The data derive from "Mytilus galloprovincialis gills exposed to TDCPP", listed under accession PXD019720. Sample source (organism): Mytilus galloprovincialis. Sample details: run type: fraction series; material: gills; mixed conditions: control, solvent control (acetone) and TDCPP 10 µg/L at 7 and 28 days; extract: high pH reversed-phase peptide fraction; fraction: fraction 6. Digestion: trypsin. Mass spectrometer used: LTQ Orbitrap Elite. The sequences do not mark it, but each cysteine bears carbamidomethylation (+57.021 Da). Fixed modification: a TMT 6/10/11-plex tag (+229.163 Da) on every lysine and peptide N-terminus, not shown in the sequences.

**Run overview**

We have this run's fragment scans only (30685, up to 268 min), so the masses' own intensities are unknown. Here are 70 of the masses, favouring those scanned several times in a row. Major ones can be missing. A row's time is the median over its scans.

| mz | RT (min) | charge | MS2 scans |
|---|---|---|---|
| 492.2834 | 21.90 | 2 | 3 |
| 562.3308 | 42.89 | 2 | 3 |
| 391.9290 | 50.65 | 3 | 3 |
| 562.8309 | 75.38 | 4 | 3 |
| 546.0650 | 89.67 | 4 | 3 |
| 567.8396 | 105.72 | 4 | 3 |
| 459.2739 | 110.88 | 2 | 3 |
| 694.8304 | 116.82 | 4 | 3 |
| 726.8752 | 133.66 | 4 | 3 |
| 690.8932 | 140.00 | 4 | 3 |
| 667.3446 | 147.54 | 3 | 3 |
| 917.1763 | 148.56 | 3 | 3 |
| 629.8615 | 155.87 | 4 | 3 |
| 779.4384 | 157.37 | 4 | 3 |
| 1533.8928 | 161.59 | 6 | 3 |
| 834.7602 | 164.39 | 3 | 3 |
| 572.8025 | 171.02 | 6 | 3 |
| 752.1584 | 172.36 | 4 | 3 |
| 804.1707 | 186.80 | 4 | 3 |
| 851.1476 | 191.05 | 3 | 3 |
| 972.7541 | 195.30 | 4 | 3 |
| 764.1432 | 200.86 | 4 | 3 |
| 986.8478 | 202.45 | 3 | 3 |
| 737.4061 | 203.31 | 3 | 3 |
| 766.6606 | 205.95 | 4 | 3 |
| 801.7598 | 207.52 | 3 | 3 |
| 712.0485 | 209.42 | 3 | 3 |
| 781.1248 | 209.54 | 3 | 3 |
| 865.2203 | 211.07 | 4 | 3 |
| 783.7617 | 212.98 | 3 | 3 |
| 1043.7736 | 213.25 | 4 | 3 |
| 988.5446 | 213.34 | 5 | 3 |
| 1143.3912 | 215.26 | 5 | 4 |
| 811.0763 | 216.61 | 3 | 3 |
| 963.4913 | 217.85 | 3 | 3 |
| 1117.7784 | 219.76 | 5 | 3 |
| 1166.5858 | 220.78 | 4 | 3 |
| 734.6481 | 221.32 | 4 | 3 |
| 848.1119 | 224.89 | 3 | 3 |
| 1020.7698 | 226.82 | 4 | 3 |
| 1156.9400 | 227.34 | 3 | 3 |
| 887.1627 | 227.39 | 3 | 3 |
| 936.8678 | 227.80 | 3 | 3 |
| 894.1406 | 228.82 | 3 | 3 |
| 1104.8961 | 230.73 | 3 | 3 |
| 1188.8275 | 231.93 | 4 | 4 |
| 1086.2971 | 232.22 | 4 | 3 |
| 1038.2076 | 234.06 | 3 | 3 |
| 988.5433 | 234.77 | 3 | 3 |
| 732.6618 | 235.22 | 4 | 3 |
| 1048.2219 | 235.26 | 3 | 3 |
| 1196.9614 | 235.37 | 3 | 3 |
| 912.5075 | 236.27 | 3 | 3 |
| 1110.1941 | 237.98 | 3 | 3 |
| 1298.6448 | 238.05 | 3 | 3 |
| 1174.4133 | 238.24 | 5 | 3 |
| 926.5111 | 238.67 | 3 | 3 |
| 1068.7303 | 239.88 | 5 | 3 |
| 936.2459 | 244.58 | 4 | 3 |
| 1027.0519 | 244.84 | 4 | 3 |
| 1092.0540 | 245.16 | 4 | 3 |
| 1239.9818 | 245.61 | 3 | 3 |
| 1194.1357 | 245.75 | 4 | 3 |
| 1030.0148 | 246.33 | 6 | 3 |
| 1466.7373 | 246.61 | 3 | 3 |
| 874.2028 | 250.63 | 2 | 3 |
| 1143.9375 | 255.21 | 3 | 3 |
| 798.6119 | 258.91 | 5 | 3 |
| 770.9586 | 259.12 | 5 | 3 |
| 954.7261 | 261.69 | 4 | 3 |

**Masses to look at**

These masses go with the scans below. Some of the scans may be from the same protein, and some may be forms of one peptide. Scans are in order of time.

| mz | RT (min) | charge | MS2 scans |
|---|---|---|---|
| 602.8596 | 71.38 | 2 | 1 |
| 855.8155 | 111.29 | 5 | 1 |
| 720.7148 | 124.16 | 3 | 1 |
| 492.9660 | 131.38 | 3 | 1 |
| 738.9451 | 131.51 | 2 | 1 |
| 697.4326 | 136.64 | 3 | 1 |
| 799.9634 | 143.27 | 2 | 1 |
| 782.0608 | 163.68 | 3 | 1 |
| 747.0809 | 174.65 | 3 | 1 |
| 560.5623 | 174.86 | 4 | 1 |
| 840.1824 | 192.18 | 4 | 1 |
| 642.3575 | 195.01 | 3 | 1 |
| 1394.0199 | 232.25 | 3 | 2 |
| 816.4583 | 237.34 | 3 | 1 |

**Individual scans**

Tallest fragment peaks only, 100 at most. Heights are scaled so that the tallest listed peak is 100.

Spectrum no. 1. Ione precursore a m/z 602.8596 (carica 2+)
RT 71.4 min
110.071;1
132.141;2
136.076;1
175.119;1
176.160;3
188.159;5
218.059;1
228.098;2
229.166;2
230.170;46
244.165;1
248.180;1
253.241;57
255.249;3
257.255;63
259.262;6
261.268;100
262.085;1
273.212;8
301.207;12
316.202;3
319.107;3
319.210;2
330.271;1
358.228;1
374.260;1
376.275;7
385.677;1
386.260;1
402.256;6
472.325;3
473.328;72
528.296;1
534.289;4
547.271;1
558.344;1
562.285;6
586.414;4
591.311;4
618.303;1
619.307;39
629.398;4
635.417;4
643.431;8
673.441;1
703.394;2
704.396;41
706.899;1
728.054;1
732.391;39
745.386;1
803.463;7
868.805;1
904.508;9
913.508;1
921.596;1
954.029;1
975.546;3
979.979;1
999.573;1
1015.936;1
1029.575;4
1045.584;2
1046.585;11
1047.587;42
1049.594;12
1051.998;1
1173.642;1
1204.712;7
Peak labels: y1 (376.275) | y2 (473.328) | y3 (586.414) | y4 (643.431) | y5 (803.463) | y6 (904.508) | b1 (301.207) | b2 (402.256) | b3 (562.285) | b4 (619.307) | b5 (732.391) | a1 (273.212) | a2 (374.260) | a3 (534.289) | a4 (591.311) | a5 (704.396) | precursor (1204.712) | internal TCG (319.107) | cleaved tag (230.170)
Ranked matches:
#1 ATCGIPK (0.99)
Source protein: C2 domain-containing protein (MGAL_10B067015, A0A8B6FZ76)

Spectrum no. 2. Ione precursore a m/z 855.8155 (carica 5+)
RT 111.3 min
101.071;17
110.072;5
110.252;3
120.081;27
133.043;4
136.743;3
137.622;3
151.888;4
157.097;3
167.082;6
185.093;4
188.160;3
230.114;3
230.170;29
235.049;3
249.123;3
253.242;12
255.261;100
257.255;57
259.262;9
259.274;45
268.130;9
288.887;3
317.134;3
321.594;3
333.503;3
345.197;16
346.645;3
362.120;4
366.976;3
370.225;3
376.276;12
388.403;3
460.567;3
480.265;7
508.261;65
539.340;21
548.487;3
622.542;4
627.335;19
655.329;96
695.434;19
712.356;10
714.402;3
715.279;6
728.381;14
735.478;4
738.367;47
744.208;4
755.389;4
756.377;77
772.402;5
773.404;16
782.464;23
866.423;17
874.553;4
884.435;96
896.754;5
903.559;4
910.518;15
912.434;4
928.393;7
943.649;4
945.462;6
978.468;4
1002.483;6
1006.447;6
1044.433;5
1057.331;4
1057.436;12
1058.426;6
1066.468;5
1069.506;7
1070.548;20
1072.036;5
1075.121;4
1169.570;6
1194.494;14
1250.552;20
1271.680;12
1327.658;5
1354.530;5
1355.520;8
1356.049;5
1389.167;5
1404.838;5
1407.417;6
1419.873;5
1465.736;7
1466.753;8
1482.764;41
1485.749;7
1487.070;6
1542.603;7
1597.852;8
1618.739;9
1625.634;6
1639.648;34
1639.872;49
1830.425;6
Peak labels: y1 (376.276) | y2 (539.340) | y4 (695.434) | y5 (782.464) | y6 (910.518) | y7 (1070.548) | y8^2 (714.402) | b1 (345.197) | b2 (508.261) | b3 (655.329) | b4 (756.377) | b5 (884.435) | b8 (1169.570) | b4-H2O (738.367) | b5-H2O (866.423) | a2 (480.265) | a3 (627.335) | a4 (728.381) | internal GV (157.097) | internal PS-H2O (167.082) | internal PS (185.093) | internal TQ (230.114) | internal FT (249.123) | internal PDKCQS (945.462) | imm. Q (101.071) | imm. H (110.072) | imm. F (120.081) | imm. C(cam) (133.043) | cleaved tag (230.170)
Ranked matches:
#1 DYFTQPSTCHEGRPIDCNDIPDKCQSGVYK (0.90)
Source protein: Fibrinogen-related protein (FREP_G1.8, E5KXF1)

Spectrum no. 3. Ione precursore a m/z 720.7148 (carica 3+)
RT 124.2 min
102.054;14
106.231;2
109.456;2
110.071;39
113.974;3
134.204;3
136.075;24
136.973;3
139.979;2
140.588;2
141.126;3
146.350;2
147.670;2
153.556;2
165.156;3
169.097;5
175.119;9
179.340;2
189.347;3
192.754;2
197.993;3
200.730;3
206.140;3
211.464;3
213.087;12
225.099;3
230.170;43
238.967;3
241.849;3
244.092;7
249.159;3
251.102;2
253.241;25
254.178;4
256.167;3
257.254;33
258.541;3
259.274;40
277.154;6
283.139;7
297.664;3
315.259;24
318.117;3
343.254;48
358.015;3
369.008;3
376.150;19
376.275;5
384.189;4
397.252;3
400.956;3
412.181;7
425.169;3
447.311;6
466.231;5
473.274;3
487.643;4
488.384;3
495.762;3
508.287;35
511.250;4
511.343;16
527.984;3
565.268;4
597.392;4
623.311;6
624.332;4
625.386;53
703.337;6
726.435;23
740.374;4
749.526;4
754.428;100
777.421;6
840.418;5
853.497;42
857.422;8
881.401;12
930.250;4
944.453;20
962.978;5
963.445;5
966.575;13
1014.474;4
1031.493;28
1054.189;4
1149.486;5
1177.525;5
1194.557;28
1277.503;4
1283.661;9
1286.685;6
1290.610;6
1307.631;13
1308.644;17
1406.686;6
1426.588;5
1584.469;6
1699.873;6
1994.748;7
Peak labels: y1 (175.119) | y4 (508.287) | y5 (623.311) | y7 (857.422) | y8 (944.453) | y9 (1031.493) | y10 (1194.557) | y11 (1307.631) | y12 (1406.686) | b1 (343.254) | b3 (511.343) | b4 (625.386) | b5 (754.428) | b6 (853.497) | b7 (966.575) | y6-NH3 (703.337) | y9-NH3 (1014.474) | y10-NH3 (1177.525) | y11-NH3 (1290.610) | b10-NH3 (1286.685) | a1 (315.259) | a4 (597.392) | a5 (726.435) | internal PA (169.097) | internal PD (213.087) | internal SH (225.099) | internal NE (244.092) | internal LY-CO (249.159) | internal YS (251.102) | internal LY (277.154) | internal PAN (283.139) | internal PDY (376.150) | internal PANE (412.181) | internal PANEV (511.250) | internal PANEVL (624.332) | imm. E (102.054) | imm. H (110.071) | imm. Y (136.075) | cleaved tag (230.170) | y11 M+1 (1308.644)
Ranked matches:
#1 IPANEVLYSSHPDYIGR (0.99)
Source protein: C2 domain-containing protein (MGAL_10B067015, A0A8B6FZ76)

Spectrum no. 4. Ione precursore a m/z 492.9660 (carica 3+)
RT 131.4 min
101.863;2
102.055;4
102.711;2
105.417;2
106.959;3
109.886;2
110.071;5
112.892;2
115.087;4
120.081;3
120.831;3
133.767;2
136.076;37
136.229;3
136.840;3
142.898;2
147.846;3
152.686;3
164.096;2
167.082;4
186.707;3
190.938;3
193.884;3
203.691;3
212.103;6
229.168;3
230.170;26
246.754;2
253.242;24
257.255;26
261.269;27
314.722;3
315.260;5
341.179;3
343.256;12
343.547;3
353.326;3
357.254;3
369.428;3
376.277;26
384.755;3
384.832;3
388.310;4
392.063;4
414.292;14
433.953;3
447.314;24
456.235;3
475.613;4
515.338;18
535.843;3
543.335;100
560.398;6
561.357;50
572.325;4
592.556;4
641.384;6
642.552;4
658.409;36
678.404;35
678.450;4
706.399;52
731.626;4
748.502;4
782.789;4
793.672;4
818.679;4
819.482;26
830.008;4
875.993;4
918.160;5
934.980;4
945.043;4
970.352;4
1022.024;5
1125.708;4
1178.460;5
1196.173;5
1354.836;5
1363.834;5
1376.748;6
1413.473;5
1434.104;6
Peak labels: y1 (376.277) | y2 (447.314) | y3 (561.357) | y4 (658.409) | b1 (343.256) | b2 (414.292) | b3 (543.335) | b4 (706.399) | b5 (819.482) | y4-NH3 (641.384) | a1 (315.260) | a3 (515.338) | a4 (678.404) | internal PN (212.103) | imm. E (102.055) | imm. Y (136.076) | cleaved tag (230.170)
Ranked matches:
#1 LAEYLPNAK (0.99)
Source protein: Methyltransferase domain-containing protein (MGAL_10B077778, A0A8B6DHM6)

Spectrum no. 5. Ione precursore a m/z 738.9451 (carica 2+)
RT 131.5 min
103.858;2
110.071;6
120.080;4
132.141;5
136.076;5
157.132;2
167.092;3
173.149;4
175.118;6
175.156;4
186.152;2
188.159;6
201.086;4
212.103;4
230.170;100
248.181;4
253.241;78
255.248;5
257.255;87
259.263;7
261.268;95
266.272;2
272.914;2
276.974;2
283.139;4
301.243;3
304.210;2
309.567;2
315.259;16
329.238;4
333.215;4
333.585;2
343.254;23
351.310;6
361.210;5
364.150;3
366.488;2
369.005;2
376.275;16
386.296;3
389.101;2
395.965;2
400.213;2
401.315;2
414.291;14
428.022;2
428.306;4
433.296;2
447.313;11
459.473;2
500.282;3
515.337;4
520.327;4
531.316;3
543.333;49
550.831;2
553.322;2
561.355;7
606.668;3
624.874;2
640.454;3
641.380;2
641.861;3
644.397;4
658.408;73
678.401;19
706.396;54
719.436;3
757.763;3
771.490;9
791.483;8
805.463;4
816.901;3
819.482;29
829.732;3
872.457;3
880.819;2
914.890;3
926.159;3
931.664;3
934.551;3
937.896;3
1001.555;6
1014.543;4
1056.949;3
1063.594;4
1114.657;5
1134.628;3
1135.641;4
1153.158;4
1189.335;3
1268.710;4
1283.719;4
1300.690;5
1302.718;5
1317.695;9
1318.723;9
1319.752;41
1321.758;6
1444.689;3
The same neutral mass as scan 4, at another charge and at about the same time. Recurring here: that scan's b2, b3, b4, b5, y1, y2, y3 and y4.
Peak labels: y1 (376.275) | y2 (447.313) | y3 (561.355) | y4 (658.408) | y5 (771.490) | y6 (934.551) | y7 (1063.594) | y8 (1134.628) | b1 (343.254) | b2 (414.291) | b3 (543.333) | b4 (706.396) | b5 (819.482) | y4-NH3 (641.380) | a1 (315.259) | a2 (386.296) | a3 (515.337) | a4 (678.401) | a5 (791.483) | internal PNA (283.139) | internal AEY (364.150) | imm. Y (136.076) | cleaved tag (230.170)
Ranked matches:
#1 LAEYLPNAK (0.99)
Source protein: Methyltransferase domain-containing protein (MGAL_10B077778, A0A8B6DHM6)

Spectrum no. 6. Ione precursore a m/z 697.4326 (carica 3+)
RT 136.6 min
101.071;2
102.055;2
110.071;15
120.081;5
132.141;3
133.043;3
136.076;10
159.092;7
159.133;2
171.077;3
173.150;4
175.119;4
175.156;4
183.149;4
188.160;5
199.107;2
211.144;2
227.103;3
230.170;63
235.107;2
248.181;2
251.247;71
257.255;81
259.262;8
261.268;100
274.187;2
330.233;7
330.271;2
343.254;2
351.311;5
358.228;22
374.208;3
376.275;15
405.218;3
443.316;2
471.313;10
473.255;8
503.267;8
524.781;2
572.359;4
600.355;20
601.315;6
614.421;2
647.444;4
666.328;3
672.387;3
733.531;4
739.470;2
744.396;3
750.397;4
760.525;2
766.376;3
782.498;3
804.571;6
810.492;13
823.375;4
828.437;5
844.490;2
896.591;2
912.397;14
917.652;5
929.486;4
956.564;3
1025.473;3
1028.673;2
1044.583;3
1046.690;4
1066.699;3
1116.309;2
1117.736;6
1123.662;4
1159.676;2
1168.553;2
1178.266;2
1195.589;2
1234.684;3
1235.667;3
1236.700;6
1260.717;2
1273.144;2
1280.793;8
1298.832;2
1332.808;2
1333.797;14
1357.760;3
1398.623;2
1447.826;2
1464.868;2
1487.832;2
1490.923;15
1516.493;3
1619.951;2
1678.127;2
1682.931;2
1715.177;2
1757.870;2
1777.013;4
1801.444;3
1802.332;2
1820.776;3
Peak labels: y1 (376.275) | y2 (733.531) | y3 (804.571) | y4 (917.652) | y5 (1046.690) | y6 (1117.736) | y7 (1280.793) | y9 (1490.923) | b1 (358.228) | b2 (471.313) | b3 (600.355) | b5 (810.492) | b7 (1044.583) | b10 (1357.760) | y5-H2O (1028.673) | a1 (330.233) | a2 (443.316) | a3 (572.359) | a5 (782.498) | internal PIY (374.208) | imm. Q (101.071) | imm. E (102.055) | imm. Y (136.076) | cleaved tag (230.170)
Ranked matches:
#1 QIEPIYAELAKK (0.99)
Source protein: Protein disulfide-isomerase (MGAL_10B042352, A0A8B6BL85)

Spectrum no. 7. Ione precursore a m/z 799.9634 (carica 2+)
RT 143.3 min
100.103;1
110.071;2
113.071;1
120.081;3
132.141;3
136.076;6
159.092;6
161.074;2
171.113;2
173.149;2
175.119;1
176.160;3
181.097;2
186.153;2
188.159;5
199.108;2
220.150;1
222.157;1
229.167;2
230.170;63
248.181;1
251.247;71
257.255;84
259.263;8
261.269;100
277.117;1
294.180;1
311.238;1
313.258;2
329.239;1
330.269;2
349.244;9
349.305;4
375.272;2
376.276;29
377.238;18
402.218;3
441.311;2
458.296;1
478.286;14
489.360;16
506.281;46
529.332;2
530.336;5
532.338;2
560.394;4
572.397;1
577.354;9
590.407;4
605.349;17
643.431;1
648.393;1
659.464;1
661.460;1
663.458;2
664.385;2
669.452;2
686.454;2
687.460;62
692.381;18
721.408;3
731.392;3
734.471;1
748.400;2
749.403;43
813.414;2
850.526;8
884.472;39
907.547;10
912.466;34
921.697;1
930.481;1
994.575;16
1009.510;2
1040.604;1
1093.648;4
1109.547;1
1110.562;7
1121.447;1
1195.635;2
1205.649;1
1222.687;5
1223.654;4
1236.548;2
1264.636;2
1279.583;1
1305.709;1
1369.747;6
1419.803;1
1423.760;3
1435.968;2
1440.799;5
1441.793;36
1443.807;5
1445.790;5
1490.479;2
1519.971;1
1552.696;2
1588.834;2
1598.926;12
Peak labels: y1 (376.276) | y2 (489.360) | y3 (590.407) | y4 (687.460) | y5 (850.526) | y6 (907.547) | y7 (994.575) | y8 (1093.648) | y9 (1222.687) | b1 (377.238) | b2 (506.281) | b3 (605.349) | b4 (692.381) | b5 (749.403) | b6 (912.466) | b7 (1009.510) | b8 (1110.562) | b9 (1223.654) | y3-H2O (572.397) | y4-H2O (669.452) | b5-H2O (731.392) | b9-H2O (1205.649) | a1 (349.244) | a2 (478.286) | a3 (577.354) | a4 (664.385) | a5 (721.408) | a6 (884.472) | precursor (1598.926) | internal PT-CO (171.113) | internal PT-H2O (181.097) | internal PT (199.108) | imm. F (120.081) | imm. Y (136.076) | cleaved tag (230.170)
Ranked matches:
#1 FEVSGYPTLK (0.99)
Source protein: Protein disulfide-isomerase (MGAL_10B042352, A0A8B6BL85)

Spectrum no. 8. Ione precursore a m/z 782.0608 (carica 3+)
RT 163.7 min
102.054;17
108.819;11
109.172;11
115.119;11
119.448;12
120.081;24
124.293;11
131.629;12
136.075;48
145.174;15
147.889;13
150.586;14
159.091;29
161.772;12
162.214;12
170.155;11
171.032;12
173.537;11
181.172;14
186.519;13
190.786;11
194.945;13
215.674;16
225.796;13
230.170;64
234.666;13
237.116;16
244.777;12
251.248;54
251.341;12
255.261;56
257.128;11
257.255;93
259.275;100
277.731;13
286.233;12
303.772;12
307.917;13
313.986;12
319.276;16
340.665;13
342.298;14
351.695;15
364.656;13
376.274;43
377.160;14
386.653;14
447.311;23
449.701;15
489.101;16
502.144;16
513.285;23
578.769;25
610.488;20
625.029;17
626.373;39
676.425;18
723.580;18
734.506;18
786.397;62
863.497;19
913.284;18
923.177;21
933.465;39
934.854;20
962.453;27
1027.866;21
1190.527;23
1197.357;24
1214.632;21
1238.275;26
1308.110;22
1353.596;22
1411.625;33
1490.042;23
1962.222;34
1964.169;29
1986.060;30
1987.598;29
Peak labels: y1 (376.274) | y2 (447.311) | b3 (513.285) | b4 (626.373) | b5 (786.397) | b6 (933.465) | b10 (1411.625) | imm. E (102.054) | imm. F (120.081) | imm. Y (136.075) | imm. W (159.091) | cleaved tag (230.170)
Ranked matches:
#1 EPGICFYGEEAWTQAK (0.99)
Source protein: Fibrinogen-related protein (FREP_G1.8, E5KXF1)

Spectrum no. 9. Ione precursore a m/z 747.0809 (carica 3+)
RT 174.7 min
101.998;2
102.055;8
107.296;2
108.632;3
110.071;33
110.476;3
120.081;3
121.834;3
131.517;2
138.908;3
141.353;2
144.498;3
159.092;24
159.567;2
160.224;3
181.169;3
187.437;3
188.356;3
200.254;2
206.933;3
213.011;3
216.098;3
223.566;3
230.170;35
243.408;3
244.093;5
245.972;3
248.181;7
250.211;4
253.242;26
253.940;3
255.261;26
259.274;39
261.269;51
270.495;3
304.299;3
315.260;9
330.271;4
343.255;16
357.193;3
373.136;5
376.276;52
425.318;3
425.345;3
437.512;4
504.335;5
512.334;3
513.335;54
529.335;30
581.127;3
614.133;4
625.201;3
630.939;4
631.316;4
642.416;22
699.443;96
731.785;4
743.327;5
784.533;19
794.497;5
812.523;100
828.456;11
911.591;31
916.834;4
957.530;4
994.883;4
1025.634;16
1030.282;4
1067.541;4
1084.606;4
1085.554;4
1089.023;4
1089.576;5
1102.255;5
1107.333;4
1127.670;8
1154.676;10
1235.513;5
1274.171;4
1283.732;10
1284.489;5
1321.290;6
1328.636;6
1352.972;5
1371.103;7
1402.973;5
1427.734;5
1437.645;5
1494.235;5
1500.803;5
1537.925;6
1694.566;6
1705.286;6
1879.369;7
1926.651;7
Peak labels: y1 (376.276) | y2 (513.335) | y4 (828.456) | y6 (1085.554) | y8 (1328.636) | b1 (343.255) | b2 (529.335) | b3 (642.416) | b4 (699.443) | b5 (812.523) | b6 (911.591) | b7 (1025.634) | b8 (1154.676) | y6-H2O (1067.541) | a1 (315.260) | a5 (784.533) | internal NE-CO (216.098) | internal NE (244.093) | internal WLG (357.193) | internal NEE (373.136) | imm. E (102.055) | imm. H (110.071) | imm. W (159.092) | cleaved tag (230.170)
Ranked matches:
#1 IWLGLVNEEQEWHK (0.99)
Source protein: C2 domain-containing protein (MGAL_10B067015, A0A8B6FZ76)

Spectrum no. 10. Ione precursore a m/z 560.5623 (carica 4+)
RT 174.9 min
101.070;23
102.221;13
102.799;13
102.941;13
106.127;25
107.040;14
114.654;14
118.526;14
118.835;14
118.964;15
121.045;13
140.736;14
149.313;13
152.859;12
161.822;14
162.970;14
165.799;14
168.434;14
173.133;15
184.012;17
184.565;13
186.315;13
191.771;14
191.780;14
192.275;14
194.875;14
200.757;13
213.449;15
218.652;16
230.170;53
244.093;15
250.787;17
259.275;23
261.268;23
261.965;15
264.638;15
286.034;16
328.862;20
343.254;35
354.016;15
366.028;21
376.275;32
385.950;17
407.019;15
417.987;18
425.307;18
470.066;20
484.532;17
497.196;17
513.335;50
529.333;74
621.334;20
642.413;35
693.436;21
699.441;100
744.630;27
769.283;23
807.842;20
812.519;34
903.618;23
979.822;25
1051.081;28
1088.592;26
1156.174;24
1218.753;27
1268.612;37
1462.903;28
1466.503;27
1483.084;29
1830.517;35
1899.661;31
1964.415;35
Same neutral mass as scan 9, at another charge and at about the same time. The peaks in common include scan 9's b1, b2, b3, b4, b5, y1 and y2.
Peak labels: y1 (376.275) | y2 (513.335) | b1 (343.254) | b2 (529.333) | b3 (642.413) | b4 (699.441) | b5 (812.519) | imm. Q (101.070) | cleaved tag (230.170)
Ranked matches:
#1 IWLGLVNEEQEWHK (0.99)
Source protein: C2 domain-containing protein (MGAL_10B067015, A0A8B6FZ76)

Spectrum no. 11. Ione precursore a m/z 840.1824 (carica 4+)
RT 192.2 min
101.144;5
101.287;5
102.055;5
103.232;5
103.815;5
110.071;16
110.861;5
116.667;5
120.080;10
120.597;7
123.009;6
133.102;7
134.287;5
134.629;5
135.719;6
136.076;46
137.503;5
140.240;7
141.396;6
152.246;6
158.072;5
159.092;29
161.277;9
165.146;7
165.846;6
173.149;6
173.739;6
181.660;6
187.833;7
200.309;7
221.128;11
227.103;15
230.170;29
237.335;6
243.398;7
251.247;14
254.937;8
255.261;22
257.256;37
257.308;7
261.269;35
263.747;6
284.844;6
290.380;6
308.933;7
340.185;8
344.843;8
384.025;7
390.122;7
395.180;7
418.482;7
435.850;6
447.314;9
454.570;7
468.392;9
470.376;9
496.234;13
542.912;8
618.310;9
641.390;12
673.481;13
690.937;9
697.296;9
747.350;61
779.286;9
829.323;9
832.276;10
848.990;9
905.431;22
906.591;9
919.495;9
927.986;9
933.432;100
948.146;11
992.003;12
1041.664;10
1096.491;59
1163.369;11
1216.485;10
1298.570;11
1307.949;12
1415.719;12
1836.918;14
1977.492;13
Peak labels: y4 (641.390) | b3 (618.310) | b4 (747.350) | b5 (933.432) | b6 (1096.491) | a5 (905.431) | internal PEL (340.185) | imm. E (102.055) | imm. H (110.071) | imm. Y (136.076) | imm. W (159.092) | cleaved tag (230.170)
Ranked matches:
#1 WDSEWYISPELSMLYDKDAGHK (0.60)
Source protein: C2 domain-containing protein (MGAL_10B067015, A0A8B6FZ76), if the peptide is right

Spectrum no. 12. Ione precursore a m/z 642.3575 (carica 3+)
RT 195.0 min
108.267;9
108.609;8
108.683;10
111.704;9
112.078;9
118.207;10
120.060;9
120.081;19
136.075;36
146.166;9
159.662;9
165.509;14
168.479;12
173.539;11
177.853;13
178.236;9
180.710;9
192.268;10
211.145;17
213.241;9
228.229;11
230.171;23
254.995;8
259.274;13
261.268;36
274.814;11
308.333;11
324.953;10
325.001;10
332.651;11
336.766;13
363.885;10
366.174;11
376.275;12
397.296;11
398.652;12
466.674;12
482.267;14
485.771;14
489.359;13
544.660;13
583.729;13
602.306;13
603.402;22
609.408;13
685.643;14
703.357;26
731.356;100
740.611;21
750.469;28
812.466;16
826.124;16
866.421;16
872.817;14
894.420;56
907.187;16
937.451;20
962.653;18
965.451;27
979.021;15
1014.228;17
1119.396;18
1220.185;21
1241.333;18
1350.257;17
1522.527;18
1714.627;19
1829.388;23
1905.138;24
Peak labels: y1 (376.275) | y2 (489.359) | y3 (603.402) | y4 (750.469) | b4 (731.356) | b5 (894.420) | b6 (965.451) | a4 (703.357) | a5 (866.421) | imm. F (120.081) | imm. Y (136.075) | cleaved tag (230.171)
Ranked matches:
#1 EGWEYAPLFNLK (0.99)
Source protein: C2 domain-containing protein (MGAL_10B067015, A0A8B6FZ76)

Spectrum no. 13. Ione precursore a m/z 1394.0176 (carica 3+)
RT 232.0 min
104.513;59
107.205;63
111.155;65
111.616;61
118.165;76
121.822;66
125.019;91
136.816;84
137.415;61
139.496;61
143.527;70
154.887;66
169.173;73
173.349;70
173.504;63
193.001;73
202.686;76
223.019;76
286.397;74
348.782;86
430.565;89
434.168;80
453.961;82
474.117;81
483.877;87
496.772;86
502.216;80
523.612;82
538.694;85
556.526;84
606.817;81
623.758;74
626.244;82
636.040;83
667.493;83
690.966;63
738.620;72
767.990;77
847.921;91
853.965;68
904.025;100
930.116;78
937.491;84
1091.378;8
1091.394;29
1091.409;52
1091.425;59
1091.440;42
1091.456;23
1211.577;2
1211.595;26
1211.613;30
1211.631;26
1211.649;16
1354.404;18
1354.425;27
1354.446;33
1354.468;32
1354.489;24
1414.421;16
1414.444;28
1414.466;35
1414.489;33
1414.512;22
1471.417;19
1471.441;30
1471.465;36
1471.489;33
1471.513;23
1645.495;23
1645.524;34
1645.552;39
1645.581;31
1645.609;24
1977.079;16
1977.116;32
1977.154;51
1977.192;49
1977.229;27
Peak labels: no assignments
Ranked matches: unassigned

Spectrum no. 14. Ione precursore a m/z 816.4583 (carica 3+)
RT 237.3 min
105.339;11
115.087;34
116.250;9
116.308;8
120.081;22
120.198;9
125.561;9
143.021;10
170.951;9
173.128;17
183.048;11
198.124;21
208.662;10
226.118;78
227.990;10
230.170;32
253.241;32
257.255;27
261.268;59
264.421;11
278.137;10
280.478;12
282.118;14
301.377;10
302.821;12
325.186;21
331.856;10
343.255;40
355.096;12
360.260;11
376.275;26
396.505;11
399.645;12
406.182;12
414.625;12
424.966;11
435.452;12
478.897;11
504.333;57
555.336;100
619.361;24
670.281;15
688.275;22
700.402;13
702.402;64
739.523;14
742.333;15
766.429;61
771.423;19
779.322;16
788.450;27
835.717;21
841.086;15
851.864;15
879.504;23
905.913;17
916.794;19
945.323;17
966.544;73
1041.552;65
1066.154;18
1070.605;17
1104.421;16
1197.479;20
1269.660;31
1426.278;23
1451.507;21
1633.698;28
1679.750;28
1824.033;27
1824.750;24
Peak labels: y1 (376.275) | y2 (504.333) | y3 (619.361) | y4 (766.429) | y5 (879.504) | y6 (966.544) | b1 (343.255) | b3 (555.336) | b4 (702.402) | b7 (1041.552) | b9 (1269.660) | internal PQV (325.186) | imm. F (120.081) | cleaved tag (230.170)
Ranked matches:
#1 LPDFNPQVELVSLFDQK (0.99)
Source protein: C2 domain-containing protein (MGAL_10B067015, A0A8B6FZ76)

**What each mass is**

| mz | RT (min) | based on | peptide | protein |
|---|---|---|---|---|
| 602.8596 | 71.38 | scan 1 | ATCGIPK | C2 domain-containing protein (A0A8B6FZ76) |
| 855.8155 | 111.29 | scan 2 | DYFTQPSTCHEGRPIDCNDIPDKCQSGVYK | Fibrinogen-related protein (E5KXF1) |
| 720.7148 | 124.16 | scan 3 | IPANEVLYSSHPDYIGR | C2 domain-containing protein (A0A8B6FZ76) |
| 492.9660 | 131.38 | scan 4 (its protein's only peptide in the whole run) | LAEYLPNAK | Methyltransferase domain-containing protein (A0A8B6DHM6) (rests on one peptide) |
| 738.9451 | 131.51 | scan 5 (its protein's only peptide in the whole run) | LAEYLPNAK | Methyltransferase domain-containing protein (A0A8B6DHM6) (rests on one peptide) |
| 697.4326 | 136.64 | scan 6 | QIEPIYAELAKK | Protein disulfide-isomerase (A0A8B6BL85) |
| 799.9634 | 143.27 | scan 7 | FEVSGYPTLK | Protein disulfide-isomerase (A0A8B6BL85) |
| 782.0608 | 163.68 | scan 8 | EPGICFYGEEAWTQAK | Fibrinogen-related protein (E5KXF1) |
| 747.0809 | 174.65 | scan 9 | IWLGLVNEEQEWHK | C2 domain-containing protein (A0A8B6FZ76) |
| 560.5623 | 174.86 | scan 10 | IWLGLVNEEQEWHK | C2 domain-containing protein (A0A8B6FZ76) |
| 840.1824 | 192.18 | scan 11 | WDSEWYISPELSMLYDKDAGHK (uncertain) | C2 domain-containing protein (A0A8B6FZ76), if the peptide is right |
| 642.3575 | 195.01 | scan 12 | EGWEYAPLFNLK | C2 domain-containing protein (A0A8B6FZ76) |
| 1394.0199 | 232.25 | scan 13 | no label | - |
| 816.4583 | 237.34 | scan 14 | LPDFNPQVELVSLFDQK | C2 domain-containing protein (A0A8B6FZ76) |

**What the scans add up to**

- Scans 1, 3, 9, 10, 12 and 14: 5 peptides of C2 domain-containing protein (MGAL_10B067015, A0A8B6FZ76). These scans cover residues 192-208, 241-254, 448-459, 1034-1040 and 1308-1324 of its 1446 residues. Scan 11 may belong here too.
- Scans 2 and 8: 2 peptides of Fibrinogen-related protein (FREP_G1.8, E5KXF1). These scans cover residues 25-70 of its 262 residues.
- Scans 6 and 7: 2 peptides of Protein disulfide-isomerase (MGAL_10B042352, A0A8B6BL85). These scans cover residues 108-117 and 534-545 of its 617 residues.